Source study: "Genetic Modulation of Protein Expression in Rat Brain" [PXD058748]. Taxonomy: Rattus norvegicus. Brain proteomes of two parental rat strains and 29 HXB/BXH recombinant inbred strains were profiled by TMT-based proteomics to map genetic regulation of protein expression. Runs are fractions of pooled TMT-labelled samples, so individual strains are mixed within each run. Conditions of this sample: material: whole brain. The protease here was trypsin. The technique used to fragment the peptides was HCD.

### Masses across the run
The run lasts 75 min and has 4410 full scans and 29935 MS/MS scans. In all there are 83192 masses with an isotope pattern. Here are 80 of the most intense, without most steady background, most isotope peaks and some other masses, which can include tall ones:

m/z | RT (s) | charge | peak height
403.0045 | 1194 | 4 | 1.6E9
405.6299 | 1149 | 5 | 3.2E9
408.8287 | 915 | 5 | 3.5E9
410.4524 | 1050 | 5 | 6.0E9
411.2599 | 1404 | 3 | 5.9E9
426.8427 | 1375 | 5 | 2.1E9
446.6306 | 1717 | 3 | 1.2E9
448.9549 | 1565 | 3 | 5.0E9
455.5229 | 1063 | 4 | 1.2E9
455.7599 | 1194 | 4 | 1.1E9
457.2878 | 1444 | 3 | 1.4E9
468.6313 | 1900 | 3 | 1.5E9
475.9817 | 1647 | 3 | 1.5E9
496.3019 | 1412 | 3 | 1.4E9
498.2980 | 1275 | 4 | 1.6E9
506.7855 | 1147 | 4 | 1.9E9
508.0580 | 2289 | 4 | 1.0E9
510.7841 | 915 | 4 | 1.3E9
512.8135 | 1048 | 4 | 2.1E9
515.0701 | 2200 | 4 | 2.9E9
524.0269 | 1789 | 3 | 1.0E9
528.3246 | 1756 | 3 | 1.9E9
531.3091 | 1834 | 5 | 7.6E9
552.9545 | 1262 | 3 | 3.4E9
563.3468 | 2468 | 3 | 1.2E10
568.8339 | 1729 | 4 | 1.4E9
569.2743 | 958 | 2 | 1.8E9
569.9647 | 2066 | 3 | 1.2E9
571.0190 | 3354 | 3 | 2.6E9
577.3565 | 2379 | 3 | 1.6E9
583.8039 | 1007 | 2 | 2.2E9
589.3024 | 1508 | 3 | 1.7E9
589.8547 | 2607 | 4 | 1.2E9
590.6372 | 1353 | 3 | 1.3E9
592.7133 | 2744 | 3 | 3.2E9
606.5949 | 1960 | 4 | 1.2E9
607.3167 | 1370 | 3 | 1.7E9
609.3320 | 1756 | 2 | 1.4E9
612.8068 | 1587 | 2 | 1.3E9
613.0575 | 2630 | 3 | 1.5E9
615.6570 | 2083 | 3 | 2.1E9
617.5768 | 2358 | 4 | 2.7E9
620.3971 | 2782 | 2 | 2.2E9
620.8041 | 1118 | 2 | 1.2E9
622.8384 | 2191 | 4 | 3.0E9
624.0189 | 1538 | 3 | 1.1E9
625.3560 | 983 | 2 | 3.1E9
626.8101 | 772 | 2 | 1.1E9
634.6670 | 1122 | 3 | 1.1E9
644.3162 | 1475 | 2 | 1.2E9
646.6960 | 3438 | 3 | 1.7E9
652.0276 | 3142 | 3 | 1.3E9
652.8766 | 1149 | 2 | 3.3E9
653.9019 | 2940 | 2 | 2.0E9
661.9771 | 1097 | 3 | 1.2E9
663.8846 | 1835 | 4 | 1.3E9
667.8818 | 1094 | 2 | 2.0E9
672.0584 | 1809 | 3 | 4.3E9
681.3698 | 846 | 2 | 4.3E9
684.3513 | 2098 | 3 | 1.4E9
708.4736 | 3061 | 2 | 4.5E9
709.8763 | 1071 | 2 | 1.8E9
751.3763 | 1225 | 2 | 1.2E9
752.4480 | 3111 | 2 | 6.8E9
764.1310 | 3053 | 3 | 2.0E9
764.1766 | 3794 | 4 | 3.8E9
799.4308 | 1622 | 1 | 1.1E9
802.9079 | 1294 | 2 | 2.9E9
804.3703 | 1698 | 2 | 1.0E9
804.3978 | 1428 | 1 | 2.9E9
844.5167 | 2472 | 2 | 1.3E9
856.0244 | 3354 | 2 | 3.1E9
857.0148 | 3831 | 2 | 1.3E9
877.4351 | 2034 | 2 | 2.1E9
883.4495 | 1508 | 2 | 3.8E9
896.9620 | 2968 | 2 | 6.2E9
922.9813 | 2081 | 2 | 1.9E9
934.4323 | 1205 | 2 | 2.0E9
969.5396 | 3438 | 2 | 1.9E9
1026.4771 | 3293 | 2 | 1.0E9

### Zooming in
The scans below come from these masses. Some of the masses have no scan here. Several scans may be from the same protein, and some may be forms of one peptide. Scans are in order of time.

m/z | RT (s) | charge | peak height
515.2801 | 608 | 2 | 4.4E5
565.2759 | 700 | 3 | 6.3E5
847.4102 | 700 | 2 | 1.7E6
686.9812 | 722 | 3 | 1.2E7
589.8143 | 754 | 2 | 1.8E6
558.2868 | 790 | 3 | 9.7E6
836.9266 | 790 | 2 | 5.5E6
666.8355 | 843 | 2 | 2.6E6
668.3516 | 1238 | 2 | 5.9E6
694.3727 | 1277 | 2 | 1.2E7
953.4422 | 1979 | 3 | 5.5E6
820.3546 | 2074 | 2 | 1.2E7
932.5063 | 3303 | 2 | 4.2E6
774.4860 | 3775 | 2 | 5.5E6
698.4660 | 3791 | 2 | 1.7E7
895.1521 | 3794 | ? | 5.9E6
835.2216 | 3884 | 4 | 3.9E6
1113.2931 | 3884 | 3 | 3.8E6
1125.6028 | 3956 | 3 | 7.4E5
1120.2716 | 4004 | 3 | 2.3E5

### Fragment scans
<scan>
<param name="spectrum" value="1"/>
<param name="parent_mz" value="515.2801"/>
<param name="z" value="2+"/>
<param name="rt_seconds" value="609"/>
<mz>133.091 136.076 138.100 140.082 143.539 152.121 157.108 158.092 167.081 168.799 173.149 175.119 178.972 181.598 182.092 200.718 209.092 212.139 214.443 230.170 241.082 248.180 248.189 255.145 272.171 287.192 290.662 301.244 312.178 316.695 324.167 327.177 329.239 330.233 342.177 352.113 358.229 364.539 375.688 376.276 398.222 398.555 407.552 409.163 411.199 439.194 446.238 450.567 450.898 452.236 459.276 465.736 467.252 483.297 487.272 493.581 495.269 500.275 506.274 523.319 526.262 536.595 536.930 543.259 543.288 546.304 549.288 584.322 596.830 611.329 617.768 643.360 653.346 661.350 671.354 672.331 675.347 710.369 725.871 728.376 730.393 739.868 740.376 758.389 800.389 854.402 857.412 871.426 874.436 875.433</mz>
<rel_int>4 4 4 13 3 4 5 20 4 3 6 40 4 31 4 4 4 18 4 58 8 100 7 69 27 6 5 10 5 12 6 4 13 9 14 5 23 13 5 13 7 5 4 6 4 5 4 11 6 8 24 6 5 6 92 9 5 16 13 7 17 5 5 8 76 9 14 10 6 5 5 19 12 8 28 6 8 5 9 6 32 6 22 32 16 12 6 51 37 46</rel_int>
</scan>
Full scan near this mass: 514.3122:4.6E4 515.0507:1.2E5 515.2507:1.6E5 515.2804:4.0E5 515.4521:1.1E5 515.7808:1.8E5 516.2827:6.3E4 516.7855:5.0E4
Top candidate: (tmt)-GAEPSSPR
Certainty: 0.99
Competing matches: none close
Ion assignments:
157.108 y1-H2O
158.092 y1-NH3
175.119 y1
230.170 cleaved tag
255.145 y2-NH3
272.171 y2
287.192 b1
330.233 a2
342.177 y3-NH3
358.229 b2
446.238 y4
459.276 a3
487.272 b3
506.274 precursor-H2O^2
526.262 y5-NH3
543.288 y5
584.322 b4
643.360 a5
653.346 b5-H2O
671.354 b5
672.331 y6
730.393 a6
740.376 b6-H2O
758.389 b6

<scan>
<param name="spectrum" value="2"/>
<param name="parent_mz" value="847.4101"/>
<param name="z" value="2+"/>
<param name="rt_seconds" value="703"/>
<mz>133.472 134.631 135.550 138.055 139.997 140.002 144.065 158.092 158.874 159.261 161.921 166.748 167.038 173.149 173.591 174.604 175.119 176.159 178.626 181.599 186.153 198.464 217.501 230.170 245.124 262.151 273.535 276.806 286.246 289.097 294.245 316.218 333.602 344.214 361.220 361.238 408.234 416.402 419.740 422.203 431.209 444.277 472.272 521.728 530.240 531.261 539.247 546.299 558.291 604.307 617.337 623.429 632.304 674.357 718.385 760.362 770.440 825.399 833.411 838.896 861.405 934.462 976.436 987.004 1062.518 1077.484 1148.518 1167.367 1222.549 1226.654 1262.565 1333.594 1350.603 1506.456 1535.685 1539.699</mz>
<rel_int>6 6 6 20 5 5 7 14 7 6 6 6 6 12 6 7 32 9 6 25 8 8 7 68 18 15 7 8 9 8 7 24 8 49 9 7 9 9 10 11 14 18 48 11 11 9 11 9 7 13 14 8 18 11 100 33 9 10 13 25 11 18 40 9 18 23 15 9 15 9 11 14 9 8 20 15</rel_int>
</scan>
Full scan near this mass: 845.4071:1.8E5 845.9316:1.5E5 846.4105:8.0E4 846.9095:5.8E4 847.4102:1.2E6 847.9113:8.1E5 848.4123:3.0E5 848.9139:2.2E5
Top candidate: (tmt)-NQC(cam)QTDTANAVSR
Certainty: 0.99
Competing matches: none close
Ion assignments:
158.092 y1-NH3
175.119 y1
230.170 cleaved tag
245.124 y2-NH3
262.151 y2
289.097 internal QC(cam)
316.218 a1
344.214 b1
361.220 y3
444.277 a2
472.272 b2
546.299 y5
604.307 a3
617.337 y6
632.304 b3
718.385 y7
760.362 b4
833.411 y8
838.896 precursor-NH3^2
861.405 b5
934.462 y9
976.436 b6
1062.518 y10
1077.484 b7
1148.518 b8
1222.549 y11
1262.565 b9
1333.594 b10
1350.603 y12

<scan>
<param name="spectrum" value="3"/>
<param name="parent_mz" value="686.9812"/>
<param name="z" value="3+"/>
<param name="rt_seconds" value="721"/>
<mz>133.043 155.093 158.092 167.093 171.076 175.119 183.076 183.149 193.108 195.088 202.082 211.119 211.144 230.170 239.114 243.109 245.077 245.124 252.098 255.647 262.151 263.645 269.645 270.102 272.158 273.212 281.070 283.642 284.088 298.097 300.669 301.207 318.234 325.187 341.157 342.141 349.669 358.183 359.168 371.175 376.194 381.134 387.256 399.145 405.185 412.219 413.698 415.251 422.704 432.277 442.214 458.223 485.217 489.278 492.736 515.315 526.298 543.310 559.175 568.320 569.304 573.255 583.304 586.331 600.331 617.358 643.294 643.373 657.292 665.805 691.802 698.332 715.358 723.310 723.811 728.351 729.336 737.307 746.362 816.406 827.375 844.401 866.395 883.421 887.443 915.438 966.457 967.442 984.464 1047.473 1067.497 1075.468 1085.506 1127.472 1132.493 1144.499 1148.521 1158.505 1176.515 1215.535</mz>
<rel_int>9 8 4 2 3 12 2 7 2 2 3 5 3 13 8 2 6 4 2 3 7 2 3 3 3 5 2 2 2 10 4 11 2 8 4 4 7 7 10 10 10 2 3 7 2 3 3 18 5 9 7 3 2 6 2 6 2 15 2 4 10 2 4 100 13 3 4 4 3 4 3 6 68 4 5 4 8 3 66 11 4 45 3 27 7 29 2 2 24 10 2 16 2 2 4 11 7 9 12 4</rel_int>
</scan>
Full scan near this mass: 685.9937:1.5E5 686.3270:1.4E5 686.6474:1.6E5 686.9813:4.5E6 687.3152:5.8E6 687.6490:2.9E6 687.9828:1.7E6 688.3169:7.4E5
Top candidate: (tmt)-ANQGDEAC(cam)THC(cam)PINSR
Certainty: 0.99
Competing matches: none close
Ion assignments:
133.043 immonium C(cam)
158.092 y1-NH3
175.119 y1
183.149 internal PI-CO
202.082 internal NS
211.119 internal TH-CO
211.144 internal PI
230.170 cleaved tag
239.114 internal TH
243.109 internal NQ
245.077 internal DE
245.124 y2-NH3
262.151 y2
270.102 internal HC(cam)-CO
273.212 a1
298.097 internal HC(cam)
301.207 b1
325.187 internal PIN
358.183 y3-H2O
359.168 y3-NH3
371.175 internal C(cam)PI
376.194 y3
381.134 internal C(cam)TH-H2O
387.256 a2
399.145 internal C(cam)TH
412.219 internal PINS
415.251 b2
442.214 y7^2
485.217 internal C(cam)PIN
489.278 y4
492.736 y8^2
515.315 a3
543.310 b3
559.175 internal C(cam)THC(cam)
568.320 y5-H2O
569.304 y5-NH3
583.304 b4-NH3
586.331 y5
600.331 b4
657.292 b10^2
698.332 b5-NH3
715.358 b5
728.351 y6-H2O
729.336 y6-NH3
737.307 b11^2
746.362 y6
816.406 a6
827.375 b6-NH3
844.401 b6
866.395 y7-NH3
883.421 y7
887.443 a7
915.438 b7
966.457 y8-H2O
967.442 y8-NH3
984.464 y8
1047.473 a8
1075.468 b8
1127.472 y9-NH3
1144.499 y9
1148.521 a9
1158.505 b9-H2O
1176.515 b9
1215.535 y10

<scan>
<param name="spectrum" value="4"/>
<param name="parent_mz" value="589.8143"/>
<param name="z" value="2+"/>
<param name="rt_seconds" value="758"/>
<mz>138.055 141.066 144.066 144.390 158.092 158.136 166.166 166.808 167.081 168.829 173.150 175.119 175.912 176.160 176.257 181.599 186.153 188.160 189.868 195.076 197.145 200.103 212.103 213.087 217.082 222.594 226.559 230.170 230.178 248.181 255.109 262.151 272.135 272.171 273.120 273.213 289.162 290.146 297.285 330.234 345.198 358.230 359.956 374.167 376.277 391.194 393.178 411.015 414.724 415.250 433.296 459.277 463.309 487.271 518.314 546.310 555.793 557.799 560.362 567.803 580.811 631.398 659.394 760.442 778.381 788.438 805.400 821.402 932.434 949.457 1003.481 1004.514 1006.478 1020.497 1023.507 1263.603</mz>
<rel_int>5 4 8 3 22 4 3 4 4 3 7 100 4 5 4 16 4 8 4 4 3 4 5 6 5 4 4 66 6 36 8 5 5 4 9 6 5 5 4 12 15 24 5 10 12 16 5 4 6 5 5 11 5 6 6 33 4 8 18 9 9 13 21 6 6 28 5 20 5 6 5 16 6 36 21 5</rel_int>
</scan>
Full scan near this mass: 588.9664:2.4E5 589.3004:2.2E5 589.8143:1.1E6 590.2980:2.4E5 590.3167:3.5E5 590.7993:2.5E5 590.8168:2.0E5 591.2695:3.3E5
Top candidate: (tmt)-QTSIETDR
Certainty: 0.99
Competing matches: none close
Ion assignments:
158.092 y1-NH3
175.119 y1
217.082 internal TD
230.170 cleaved tag
272.135 y2-H2O
273.120 y2-NH3
290.146 y2
330.234 a1
358.230 b1
374.167 y3-NH3
391.194 y3
459.277 b2
518.314 a3
546.310 b3
580.811 precursor-H2O^2
631.398 a4
659.394 b4
760.442 a5
788.438 b5
821.402 y7
1004.514 b7

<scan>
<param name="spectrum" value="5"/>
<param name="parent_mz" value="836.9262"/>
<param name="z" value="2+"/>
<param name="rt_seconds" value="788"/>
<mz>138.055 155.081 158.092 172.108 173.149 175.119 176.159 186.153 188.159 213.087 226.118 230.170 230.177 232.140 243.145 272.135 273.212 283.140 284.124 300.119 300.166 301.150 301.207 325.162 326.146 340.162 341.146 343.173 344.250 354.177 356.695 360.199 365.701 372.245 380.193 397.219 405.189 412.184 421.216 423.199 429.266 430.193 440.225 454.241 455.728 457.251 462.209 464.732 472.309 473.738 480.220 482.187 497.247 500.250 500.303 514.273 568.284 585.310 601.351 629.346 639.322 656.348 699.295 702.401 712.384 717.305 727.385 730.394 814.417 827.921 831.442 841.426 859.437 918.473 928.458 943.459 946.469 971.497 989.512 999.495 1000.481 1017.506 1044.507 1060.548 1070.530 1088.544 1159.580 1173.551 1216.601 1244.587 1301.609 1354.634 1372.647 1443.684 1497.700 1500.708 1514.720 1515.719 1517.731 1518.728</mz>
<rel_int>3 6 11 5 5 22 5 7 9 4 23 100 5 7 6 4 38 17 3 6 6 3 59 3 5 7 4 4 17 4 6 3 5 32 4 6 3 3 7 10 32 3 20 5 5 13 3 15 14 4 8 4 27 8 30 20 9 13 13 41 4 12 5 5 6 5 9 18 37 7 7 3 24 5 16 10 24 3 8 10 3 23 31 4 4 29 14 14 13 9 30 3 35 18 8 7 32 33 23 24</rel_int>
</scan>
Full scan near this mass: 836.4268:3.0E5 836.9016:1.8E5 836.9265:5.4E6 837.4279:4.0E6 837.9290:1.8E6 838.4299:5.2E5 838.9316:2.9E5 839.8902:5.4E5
Top candidate: (tmt)-AAGAETESAAAGPQGR
Certainty: 0.99
Competing matches: none close
Ion assignments:
155.081 internal GP
158.092 y1-NH3
175.119 y1
226.118 internal PQ
230.170 cleaved tag
232.140 y2
273.212 a1
283.140 internal GPQ
301.150 internal SAAA
301.207 b1
340.162 internal GPQG
343.173 y3-NH3
344.250 a2
354.177 internal AGPQ
360.199 y3
372.245 b2
429.266 b3
440.225 y4-NH3
457.251 y4
472.309 a4
497.247 y5-NH3
500.303 b4
514.273 y5
568.284 y6-NH3
585.310 y6
601.351 a5
629.346 b5
639.322 y7-NH3
656.348 y7
702.401 a6
712.384 b6-H2O
727.385 y8
730.394 b6
814.417 y9
827.921 precursor-H2O^2
831.442 a7
841.426 b7-H2O
859.437 b7
918.473 a8
928.458 b8-H2O
943.459 y10
946.469 b8
989.512 a9
999.495 b9-H2O
1017.506 b9
1044.507 y11
1060.548 a10
1070.530 b10-H2O
1088.544 b10
1159.580 b11
1173.551 y12
1216.601 b12
1244.587 y13
1301.609 y14
1354.634 y15-H2O
1372.647 y15

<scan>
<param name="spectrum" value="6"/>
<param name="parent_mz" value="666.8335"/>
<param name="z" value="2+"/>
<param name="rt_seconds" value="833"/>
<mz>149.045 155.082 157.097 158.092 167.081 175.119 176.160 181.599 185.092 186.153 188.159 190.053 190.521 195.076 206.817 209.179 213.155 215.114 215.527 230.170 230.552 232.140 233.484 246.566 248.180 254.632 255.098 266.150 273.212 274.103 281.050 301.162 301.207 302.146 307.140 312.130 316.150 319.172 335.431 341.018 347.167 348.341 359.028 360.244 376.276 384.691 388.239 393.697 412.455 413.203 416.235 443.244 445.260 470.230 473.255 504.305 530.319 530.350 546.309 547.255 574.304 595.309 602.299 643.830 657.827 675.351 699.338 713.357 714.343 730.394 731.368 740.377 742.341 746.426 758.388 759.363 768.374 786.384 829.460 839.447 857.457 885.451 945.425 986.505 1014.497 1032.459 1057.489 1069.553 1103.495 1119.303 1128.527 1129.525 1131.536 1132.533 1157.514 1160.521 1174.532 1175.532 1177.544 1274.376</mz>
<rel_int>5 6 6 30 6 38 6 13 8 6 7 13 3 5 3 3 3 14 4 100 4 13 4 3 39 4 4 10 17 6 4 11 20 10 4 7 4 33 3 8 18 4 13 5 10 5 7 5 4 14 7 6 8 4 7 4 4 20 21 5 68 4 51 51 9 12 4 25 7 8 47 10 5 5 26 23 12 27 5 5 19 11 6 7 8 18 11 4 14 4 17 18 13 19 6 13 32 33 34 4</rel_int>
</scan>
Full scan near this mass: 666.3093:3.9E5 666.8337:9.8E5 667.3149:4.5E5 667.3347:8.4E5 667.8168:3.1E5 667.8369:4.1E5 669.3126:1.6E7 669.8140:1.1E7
Top candidate: (tmt)-ADEDVEAAQR
Certainty: 0.35
Competing matches: none close
Ion assignments:
158.092 y1-NH3
175.119 y1
230.170 cleaved tag
273.212 a1
301.207 b1
388.239 a2
416.235 b2
657.827 precursor-H2O^2
759.363 b5
1032.459 y9

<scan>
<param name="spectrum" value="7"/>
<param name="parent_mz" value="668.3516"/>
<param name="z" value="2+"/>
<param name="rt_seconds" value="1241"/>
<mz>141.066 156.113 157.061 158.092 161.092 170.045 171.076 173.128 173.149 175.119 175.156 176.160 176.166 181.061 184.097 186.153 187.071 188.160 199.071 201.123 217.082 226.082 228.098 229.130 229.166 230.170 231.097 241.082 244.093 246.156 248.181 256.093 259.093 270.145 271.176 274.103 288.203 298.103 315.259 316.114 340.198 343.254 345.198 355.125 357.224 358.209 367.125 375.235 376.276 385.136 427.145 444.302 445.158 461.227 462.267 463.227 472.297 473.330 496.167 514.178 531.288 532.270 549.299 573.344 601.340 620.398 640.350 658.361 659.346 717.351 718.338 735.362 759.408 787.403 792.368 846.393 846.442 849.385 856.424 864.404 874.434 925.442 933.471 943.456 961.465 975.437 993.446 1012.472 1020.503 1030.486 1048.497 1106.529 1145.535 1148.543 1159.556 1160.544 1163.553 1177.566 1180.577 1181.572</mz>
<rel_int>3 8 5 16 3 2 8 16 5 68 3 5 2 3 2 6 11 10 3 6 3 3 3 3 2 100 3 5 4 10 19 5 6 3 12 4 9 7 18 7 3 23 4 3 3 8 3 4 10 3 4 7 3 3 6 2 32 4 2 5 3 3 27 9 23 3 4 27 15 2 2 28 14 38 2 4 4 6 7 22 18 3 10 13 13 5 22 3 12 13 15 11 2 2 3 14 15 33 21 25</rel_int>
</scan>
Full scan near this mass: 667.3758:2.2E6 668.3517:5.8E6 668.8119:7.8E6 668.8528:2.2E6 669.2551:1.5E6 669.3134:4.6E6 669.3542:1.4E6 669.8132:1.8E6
Top candidate: (tmt)-LEEGESSSLR
Certainty: 0.99
Competing matches: none close
Ion assignments:
158.092 y1-NH3
173.128 internal SL-CO
175.119 y1
187.071 internal EG
199.071 internal ES-H2O
201.123 internal SL
217.082 internal ES
230.170 cleaved tag
231.097 internal EE-CO
241.082 internal EE-H2O
256.093 internal GES-H2O
259.093 internal EE
271.176 y2-NH3
274.103 internal GES
288.203 y2
298.103 internal EEG-H2O
315.259 a1
316.114 internal EEG
343.254 b1
357.224 y3-H2O
358.209 y3-NH3
375.235 y3
444.302 a2
445.158 internal EEGE
462.267 y4
472.297 b2
531.288 y5-H2O
532.270 y5-NH3
549.299 y5
573.344 a3
601.340 b3
640.350 b4-H2O
658.361 b4
659.346 precursor-H2O^2
717.351 y7-H2O
718.338 y7-NH3
735.362 y7
759.408 a5
787.403 b5
846.393 y8-H2O
846.442 a6
856.424 b6-H2O
864.404 y8
874.434 b6
933.471 a7
943.456 b7-H2O
961.465 b7
975.437 y9-H2O
993.446 y9
1020.503 a8
1030.486 b8-H2O
1048.497 b8

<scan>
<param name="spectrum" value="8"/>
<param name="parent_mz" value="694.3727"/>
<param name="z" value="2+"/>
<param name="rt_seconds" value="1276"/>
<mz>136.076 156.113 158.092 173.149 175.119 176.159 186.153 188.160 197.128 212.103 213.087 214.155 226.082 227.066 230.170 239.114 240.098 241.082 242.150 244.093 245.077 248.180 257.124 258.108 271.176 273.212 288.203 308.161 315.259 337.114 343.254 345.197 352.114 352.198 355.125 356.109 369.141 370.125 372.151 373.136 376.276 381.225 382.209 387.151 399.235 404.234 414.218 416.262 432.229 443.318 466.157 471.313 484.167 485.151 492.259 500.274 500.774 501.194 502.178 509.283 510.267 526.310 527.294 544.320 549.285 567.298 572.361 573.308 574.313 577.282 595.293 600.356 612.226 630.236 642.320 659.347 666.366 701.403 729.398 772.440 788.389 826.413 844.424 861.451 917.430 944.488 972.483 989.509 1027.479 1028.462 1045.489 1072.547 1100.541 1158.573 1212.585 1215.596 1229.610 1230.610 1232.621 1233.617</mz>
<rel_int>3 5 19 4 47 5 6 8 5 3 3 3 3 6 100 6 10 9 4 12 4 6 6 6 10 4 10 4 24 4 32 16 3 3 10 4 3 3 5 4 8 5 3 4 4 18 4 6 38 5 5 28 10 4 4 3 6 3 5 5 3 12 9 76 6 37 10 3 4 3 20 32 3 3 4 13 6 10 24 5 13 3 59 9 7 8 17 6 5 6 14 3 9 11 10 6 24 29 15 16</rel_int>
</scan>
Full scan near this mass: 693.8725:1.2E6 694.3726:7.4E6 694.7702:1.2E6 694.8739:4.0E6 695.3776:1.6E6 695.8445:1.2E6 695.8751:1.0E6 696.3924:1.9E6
Top candidate: (tmt)-LQEEDQQLR
Certainty: 0.99
Competing matches: none close
Ion assignments:
158.092 y1-NH3
175.119 y1
214.155 internal QL-CO
227.066 internal ED-H2O
230.170 cleaved tag
240.098 internal QE-H2O
242.150 internal QL
244.093 internal DQ
245.077 internal ED
257.124 internal QQ
258.108 internal QE
271.176 y2-NH3
288.203 y2
315.259 a1
343.254 b1
355.125 internal EDQ-H2O
369.141 internal QEE-H2O
372.151 internal DQQ
373.136 internal EDQ
387.151 internal QEE
399.235 y3-NH3
416.262 y3
443.318 a2
471.313 b2
501.194 internal EDQQ
502.178 internal QEED
526.310 y4-H2O
527.294 y4-NH3
544.320 y4
572.361 a3
600.356 b3
642.320 y5-NH3
659.347 y5
701.403 a4
729.398 b4
788.389 y6
826.413 b5-H2O
844.424 b5
917.430 y7
944.488 a6
972.483 b6
1027.479 y8-H2O
1028.462 y8-NH3
1045.489 y8
1072.547 a7
1100.541 b7

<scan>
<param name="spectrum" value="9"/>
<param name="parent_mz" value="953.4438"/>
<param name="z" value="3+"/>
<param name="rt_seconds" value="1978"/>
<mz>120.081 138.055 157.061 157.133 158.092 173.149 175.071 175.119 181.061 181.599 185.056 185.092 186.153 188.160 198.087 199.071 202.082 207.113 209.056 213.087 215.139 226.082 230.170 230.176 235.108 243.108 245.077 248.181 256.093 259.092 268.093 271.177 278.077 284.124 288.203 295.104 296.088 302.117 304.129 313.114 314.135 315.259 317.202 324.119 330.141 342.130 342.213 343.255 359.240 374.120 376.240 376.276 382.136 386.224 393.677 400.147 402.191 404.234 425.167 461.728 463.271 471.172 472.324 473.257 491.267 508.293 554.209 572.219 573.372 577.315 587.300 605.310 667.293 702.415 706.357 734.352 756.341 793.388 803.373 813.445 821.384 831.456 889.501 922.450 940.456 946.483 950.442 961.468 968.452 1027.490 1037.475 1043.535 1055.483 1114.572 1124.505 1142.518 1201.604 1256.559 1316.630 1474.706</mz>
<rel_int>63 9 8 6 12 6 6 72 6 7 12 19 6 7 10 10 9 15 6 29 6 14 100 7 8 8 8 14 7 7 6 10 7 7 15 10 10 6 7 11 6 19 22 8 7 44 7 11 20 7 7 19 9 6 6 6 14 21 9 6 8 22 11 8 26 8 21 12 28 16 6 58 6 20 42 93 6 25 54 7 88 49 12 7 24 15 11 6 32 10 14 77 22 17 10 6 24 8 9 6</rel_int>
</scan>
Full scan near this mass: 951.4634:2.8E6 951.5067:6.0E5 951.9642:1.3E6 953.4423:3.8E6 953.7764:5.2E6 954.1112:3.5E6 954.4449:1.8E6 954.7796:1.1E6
Top candidate: (tmt)-SSSNESFSSNQSADSAPDEETLALR
Certainty: 0.99
Competing matches: none close
Ion assignments:
120.081 immonium F
157.061 internal SS-H2O
158.092 y1-NH3
175.071 internal SS
175.119 y1
185.092 internal PD-CO
202.082 internal SN
207.113 internal SF-CO
213.087 internal PD
215.139 internal TL
230.170 cleaved tag
235.108 internal SF
243.108 internal NQ
245.077 internal DE
259.092 internal EE
271.177 y2-NH3
284.124 internal APD
288.203 y2
317.202 b1
324.119 internal PDE-H2O
330.141 internal SNQ
342.130 internal PDE
342.213 y3-NH3
359.240 y3
374.120 internal DEE
376.240 a2
386.224 b2-H2O
404.234 b2
463.271 a3
471.172 internal PDEE
472.324 y4
473.257 b3-H2O
491.267 b3
572.219 internal PDEET
573.372 y5
577.315 a4
587.300 b4-H2O
605.310 b4
702.415 y6
706.357 a5
734.352 b5
793.388 a6
803.373 b6-H2O
813.445 y7-H2O
821.384 b6
831.456 y7
940.456 a7
946.483 y8
950.442 b7-H2O
968.452 b7
1027.490 a8
1037.475 b8-H2O
1043.535 y9
1055.483 b8
1114.572 y10
1124.505 b9-H2O
1142.518 b9
1201.604 y11
1256.559 b10
1316.630 y12
1474.706 y14

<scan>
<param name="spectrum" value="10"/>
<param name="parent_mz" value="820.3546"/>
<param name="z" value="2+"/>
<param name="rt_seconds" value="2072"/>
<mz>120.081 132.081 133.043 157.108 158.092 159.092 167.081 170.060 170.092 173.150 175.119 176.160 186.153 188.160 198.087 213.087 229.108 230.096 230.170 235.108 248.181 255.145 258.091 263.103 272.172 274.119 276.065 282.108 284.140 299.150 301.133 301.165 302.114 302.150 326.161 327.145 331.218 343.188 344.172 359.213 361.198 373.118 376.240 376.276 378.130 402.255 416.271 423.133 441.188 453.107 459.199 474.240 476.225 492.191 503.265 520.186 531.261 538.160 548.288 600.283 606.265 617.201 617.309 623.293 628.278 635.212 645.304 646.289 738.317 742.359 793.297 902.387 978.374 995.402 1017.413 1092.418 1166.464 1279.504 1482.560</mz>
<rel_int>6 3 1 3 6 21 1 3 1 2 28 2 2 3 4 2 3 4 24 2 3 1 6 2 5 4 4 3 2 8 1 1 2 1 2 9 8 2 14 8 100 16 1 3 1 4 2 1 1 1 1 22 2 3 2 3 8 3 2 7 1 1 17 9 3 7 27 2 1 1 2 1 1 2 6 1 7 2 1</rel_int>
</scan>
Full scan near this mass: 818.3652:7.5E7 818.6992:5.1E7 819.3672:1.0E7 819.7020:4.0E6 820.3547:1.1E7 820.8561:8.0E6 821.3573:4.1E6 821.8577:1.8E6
Top candidate: (tmt)-EDGNPC(cam)DFDWR
Certainty: 0.99
Competing matches: none close
Ion assignments:
120.081 immonium F
133.043 immonium C(cam)
157.108 y1-H2O
158.092 y1-NH3
159.092 immonium W
175.119 y1
230.096 internal PC(cam)-CO
230.170 cleaved tag
235.108 internal DF-CO
258.091 internal PC(cam)
263.103 internal DF
274.119 internal DW-CO
276.065 internal C(cam)D
302.114 internal DW
331.218 a1
343.188 y2-H2O
344.172 y2-NH3
359.213 b1
361.198 y2
373.118 internal PC(cam)D
378.130 internal DFD
423.133 internal C(cam)DF
459.199 y3-NH3
474.240 b2
476.225 y3
503.265 a3
520.186 internal PC(cam)DF
531.261 b3
538.160 internal C(cam)DFD
606.265 y4-NH3
617.309 a4
623.293 y4
628.278 b4-NH3
635.212 internal PC(cam)DFD
645.304 b4
738.317 y5
742.359 b5
902.387 b6
978.374 y7-NH3
995.402 y7
1017.413 b7
1092.418 y8-NH3
1166.464 y9
1279.504 b9

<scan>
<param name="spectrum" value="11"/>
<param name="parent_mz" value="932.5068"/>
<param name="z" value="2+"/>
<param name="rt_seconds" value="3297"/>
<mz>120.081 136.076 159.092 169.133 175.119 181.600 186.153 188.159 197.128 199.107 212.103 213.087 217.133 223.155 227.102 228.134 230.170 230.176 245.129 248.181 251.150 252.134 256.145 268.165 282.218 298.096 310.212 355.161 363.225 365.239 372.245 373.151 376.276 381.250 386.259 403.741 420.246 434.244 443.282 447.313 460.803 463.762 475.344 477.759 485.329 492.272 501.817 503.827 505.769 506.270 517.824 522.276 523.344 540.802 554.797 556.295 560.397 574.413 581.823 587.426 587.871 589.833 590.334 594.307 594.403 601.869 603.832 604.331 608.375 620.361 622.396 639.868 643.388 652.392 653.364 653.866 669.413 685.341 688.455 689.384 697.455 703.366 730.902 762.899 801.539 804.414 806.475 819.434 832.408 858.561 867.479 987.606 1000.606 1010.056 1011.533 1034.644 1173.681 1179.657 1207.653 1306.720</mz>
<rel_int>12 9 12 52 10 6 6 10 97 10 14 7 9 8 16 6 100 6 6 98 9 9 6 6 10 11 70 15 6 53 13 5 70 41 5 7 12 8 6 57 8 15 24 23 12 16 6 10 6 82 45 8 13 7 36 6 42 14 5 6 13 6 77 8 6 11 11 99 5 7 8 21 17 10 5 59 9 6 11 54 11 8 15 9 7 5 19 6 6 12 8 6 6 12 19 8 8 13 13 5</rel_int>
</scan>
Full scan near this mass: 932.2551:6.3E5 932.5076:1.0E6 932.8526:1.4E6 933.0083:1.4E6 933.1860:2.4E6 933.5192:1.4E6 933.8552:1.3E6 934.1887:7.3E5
Top candidate: (tmt)-C(cam)PAVMTFMHLAK(tmt)
Certainty: 0.45
Competing matches: none close
Ion assignments:
120.081 immonium F
230.170 cleaved tag
268.165 internal PAV
376.276 y1
447.313 y2
560.397 y3
604.331 y8^2
653.866 y9^2
689.384 y10^2
697.455 y4
1207.653 y8
1306.720 y9

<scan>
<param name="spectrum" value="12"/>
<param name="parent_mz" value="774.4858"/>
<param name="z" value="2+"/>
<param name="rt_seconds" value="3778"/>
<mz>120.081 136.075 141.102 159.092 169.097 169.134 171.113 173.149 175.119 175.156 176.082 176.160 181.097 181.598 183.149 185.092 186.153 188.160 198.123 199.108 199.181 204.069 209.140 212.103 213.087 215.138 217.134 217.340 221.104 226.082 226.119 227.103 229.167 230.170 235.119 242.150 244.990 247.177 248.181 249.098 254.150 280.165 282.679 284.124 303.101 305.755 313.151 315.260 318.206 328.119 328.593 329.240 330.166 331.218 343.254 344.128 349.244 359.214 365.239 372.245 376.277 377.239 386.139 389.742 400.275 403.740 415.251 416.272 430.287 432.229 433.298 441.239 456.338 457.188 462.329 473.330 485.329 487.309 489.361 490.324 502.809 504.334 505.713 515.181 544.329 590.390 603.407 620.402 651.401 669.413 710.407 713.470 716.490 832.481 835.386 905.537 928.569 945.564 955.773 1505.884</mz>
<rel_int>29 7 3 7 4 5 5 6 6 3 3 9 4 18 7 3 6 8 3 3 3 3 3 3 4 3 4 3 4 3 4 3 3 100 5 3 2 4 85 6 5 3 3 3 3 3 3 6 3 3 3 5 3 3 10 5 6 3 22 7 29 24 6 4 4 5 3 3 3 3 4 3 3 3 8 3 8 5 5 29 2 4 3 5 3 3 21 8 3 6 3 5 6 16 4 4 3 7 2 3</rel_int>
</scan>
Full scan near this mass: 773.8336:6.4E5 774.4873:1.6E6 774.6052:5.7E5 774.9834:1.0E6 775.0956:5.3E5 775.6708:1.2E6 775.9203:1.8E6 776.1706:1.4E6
Top candidate: (tmt)-FLILPDMLK(tmt)
Certainty: 0.99
Competing matches: none close
Ion assignments:
120.081 immonium F
230.170 cleaved tag
344.128 internal PDM
349.244 a1
359.214 y4-H2O^2
376.277 y1
377.239 b1
462.329 a2
489.361 y2
490.324 b2
603.407 b3
620.402 y3
716.490 b4
832.481 y5
928.569 b6
945.564 y6

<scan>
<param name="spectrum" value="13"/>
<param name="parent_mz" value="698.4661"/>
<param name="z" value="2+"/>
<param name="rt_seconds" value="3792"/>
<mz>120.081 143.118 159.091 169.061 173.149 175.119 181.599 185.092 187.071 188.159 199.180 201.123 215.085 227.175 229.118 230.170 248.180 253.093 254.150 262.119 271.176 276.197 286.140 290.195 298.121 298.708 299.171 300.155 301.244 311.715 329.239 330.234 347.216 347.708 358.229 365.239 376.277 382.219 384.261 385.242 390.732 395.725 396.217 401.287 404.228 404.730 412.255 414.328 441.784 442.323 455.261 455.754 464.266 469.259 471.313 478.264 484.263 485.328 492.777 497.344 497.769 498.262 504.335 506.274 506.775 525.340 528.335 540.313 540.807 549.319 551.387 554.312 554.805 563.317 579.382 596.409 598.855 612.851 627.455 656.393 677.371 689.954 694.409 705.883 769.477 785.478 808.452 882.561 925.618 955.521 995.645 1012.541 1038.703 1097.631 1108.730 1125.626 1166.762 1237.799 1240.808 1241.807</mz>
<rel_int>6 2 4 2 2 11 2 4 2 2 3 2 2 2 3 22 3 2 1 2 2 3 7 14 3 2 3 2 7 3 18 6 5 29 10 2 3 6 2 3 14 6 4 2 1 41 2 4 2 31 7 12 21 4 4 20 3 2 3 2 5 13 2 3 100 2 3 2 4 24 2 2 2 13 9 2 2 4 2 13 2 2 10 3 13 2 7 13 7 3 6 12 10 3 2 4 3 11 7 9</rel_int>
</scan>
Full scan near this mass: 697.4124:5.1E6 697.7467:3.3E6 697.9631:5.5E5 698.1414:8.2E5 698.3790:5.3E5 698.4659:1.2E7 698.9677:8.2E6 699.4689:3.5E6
Top candidate: (tmt)-QLGQLLLLLR
Certainty: 0.90
Competing matches: none close
Ion assignments:
175.119 y1
230.170 cleaved tag
271.176 y2-NH3
330.234 a1
358.229 b1
384.261 y3-NH3
401.287 y3
471.313 b2
497.344 y4-NH3
528.335 b3
627.455 y5
656.393 b4
689.954 precursor-NH3^2
769.477 b5
882.561 b6
925.618 y8
995.645 b7
1038.703 y9
1108.730 b8

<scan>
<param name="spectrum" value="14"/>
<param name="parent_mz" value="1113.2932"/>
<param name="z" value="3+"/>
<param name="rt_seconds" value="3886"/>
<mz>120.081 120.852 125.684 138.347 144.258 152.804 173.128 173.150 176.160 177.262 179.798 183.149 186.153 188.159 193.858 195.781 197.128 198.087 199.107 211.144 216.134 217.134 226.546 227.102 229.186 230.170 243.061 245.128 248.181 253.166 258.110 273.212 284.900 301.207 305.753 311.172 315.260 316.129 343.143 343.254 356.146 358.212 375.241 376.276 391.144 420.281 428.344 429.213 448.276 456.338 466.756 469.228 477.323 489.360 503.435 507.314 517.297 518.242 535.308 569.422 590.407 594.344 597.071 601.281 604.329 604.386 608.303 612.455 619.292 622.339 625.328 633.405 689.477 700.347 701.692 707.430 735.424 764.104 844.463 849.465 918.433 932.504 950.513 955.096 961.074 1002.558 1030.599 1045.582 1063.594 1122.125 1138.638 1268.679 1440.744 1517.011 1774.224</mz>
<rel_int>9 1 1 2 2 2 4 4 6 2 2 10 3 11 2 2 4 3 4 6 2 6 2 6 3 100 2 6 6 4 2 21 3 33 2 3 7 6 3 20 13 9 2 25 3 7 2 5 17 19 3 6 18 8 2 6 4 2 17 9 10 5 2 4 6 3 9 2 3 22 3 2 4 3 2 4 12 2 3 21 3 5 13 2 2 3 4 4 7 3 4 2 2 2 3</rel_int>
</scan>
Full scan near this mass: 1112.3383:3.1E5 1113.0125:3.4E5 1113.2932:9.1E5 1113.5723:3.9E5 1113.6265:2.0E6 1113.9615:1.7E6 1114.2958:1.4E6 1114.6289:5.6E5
Top candidate: (tmt)-AFSSLNTLPEELRPFVPLFC(cam)TVLTK(tmt)
Certainty: 0.99
Competing matches: none close
Ion assignments:
120.081 immonium F
230.170 cleaved tag
273.212 a1
301.207 b1
356.146 internal PEE
358.212 internal PLF
376.276 y1
420.281 a2
448.276 b2
469.228 internal LPEE
477.323 y2
507.314 a3
517.297 b3-H2O
518.242 internal PLFC(cam)
535.308 b3
590.407 y3
594.344 a4
604.329 b4-H2O
619.292 internal PLFC(cam)T
622.339 b4
625.328 internal PEELR
689.477 y4
707.430 a5
735.424 b5
844.463 b13^2
849.465 b6
932.504 b7-H2O
950.513 b7
1045.582 b8-H2O
1063.594 b8

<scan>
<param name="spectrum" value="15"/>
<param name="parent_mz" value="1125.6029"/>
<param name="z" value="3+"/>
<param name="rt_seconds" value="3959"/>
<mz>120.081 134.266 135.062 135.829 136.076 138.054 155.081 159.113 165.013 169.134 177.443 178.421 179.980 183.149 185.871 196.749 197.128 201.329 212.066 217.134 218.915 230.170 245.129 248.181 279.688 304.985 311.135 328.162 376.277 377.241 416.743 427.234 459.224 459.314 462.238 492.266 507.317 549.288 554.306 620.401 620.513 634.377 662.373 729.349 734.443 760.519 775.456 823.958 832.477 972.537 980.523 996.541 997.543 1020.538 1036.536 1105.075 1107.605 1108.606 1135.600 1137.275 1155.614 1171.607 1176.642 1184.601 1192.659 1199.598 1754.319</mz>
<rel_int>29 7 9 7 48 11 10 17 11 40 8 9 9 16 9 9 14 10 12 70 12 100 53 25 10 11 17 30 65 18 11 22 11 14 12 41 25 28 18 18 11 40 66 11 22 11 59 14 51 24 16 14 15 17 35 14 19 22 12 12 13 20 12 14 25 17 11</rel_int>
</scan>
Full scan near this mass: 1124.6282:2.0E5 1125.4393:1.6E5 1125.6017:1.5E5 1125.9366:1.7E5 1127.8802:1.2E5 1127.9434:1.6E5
Top candidate: (tmt)-FDGILGM(ox)GYPFISVNNVLPVFDNLMK(tmt)
Certainty: 0.99
Competing matches: none close
Ion assignments:
120.081 immonium F
136.076 immonium Y
230.170 cleaved tag
328.162 internal VNN
376.277 y1
377.241 b1
427.234 internal VNNV
459.224 internal PVFD
492.266 b2
507.317 y2
549.288 b3
620.401 y3
634.377 a4
662.373 b4
734.443 y4
775.456 b5
832.477 b6
972.537 b8-CH4SO
996.541 y6
997.543 y6+i
1036.536 b8
1135.600 b9-CH4SO
1171.607 a9
1192.659 y8
1199.598 b9

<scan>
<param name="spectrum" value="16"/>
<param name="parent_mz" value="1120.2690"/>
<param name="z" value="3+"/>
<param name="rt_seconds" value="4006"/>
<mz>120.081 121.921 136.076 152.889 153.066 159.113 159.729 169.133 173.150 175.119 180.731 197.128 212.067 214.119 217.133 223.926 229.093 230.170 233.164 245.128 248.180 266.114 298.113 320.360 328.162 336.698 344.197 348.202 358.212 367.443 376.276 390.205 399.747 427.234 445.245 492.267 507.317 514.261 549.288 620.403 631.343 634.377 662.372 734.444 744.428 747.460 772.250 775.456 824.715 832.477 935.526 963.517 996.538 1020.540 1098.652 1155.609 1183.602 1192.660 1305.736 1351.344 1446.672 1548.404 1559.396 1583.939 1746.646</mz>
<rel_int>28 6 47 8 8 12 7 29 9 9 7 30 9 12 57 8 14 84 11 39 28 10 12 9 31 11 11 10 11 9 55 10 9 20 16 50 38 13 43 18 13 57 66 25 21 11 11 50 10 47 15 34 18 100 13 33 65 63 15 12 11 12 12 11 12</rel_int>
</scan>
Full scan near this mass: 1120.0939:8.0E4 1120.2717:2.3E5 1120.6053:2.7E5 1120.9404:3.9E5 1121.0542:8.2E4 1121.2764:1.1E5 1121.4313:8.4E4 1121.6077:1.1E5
Against scan 15, the neutral mass is about 16.00 Da lighter. Recurring here: scan 15's b5, b6, y1, y2, y3, y4, y6 and y8. Moved by the same mass: scan 15's b8 to 1020.540, b9 to 1183.602.
Top candidate: (tmt)-FDGILGMGYPFISVNNVLPVFDNLMK(tmt)
Certainty: 0.99
Competing matches: none close
Ion assignments:
120.081 immonium F
136.076 immonium Y
169.133 internal PV-CO
197.128 internal PV
214.119 internal VN
217.133 internal PF-CO
229.093 internal NN
230.170 cleaved tag
245.128 internal PF
328.162 internal VNN
344.197 internal PVF
358.212 internal PFI
376.276 y1
427.234 internal VNNV
445.245 internal PFIS
492.267 b2
507.317 y2
549.288 b3
620.403 y3
634.377 a4
662.372 b4
734.444 y4
747.460 a5
775.456 b5
832.477 b6
935.526 a7
963.517 b7
996.538 y6
1020.540 b8
1155.609 a9
1183.602 b9
1192.660 y8
1305.736 y9

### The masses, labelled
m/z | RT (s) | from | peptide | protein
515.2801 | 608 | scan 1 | (tmt)-GAEPSSPR | Tbc1d17
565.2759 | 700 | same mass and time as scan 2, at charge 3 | (tmt)-NQC(cam)QTDTANAVSR | Grb10
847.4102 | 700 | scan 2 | (tmt)-NQC(cam)QTDTANAVSR | Grb10
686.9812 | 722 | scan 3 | (tmt)-ANQGDEAC(cam)THC(cam)PINSR | Ephb2
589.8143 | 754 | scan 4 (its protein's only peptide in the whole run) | (tmt)-QTSIETDR | Rabgef1 (rests on one peptide)
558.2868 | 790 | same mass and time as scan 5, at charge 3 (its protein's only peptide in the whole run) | (tmt)-AAGAETESAAAGPQGR | Shpk (rests on one peptide)
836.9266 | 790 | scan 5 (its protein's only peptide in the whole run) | (tmt)-AAGAETESAAAGPQGR | Shpk (rests on one peptide)
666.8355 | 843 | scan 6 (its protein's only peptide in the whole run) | (tmt)-ADEDVEAAQR (only a guess) | Def6, if the peptide is right (rests on one peptide)
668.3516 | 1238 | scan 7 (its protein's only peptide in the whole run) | (tmt)-LEEGESSSLR | Cog3 (rests on one peptide)
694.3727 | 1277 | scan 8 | (tmt)-LQEEDQQLR | Grb10
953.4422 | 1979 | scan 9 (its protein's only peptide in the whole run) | (tmt)-SSSNESFSSNQSADSAPDEETLALR | SBF1/SBF2 domain-containing protein (A6IZL7) (rests on one peptide)
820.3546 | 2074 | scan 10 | (tmt)-EDGNPC(cam)DFDWR | Tmx2
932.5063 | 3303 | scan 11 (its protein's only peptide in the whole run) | (tmt)-C(cam)PAVMTFMHLAK(tmt) (only a guess) | Polycomb group RING finger protein 2 (A0A8I6AVB6), if the peptide is right (rests on one peptide)
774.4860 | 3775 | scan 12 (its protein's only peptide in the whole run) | (tmt)-FLILPDMLK(tmt) | Snrpd3 (rests on one peptide)
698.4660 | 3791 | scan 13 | (tmt)-QLGQLLLLLR | Tbc1d17
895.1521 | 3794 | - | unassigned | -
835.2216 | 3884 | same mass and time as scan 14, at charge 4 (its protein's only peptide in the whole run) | (tmt)-AFSSLNTLPEELRPFVPLFC(cam)TVLTK(tmt) | Pitrm1 (rests on one peptide)
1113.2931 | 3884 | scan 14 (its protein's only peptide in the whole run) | (tmt)-AFSSLNTLPEELRPFVPLFC(cam)TVLTK(tmt) | Pitrm1 (rests on one peptide)
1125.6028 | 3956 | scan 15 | (tmt)-FDGILGM(ox)GYPFISVNNVLPVFDNLMK(tmt) | Ctsd
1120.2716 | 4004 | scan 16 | (tmt)-FDGILGMGYPFISVNNVLPVFDNLMK(tmt) | Ctsd

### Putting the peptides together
- Scans 1 and 13: 2 peptides of TBC1 domain family member 17 (Tbc1d17, A6JAS9). These scans cover residues 107-114 and 463-472 of its 646 residues.
- Scans 2 and 8: 2 peptides of Growth factor receptor-bound protein 10 (Grb10, P0CE43). These scans cover residues 69-77 and 148-160 of its 599 residues.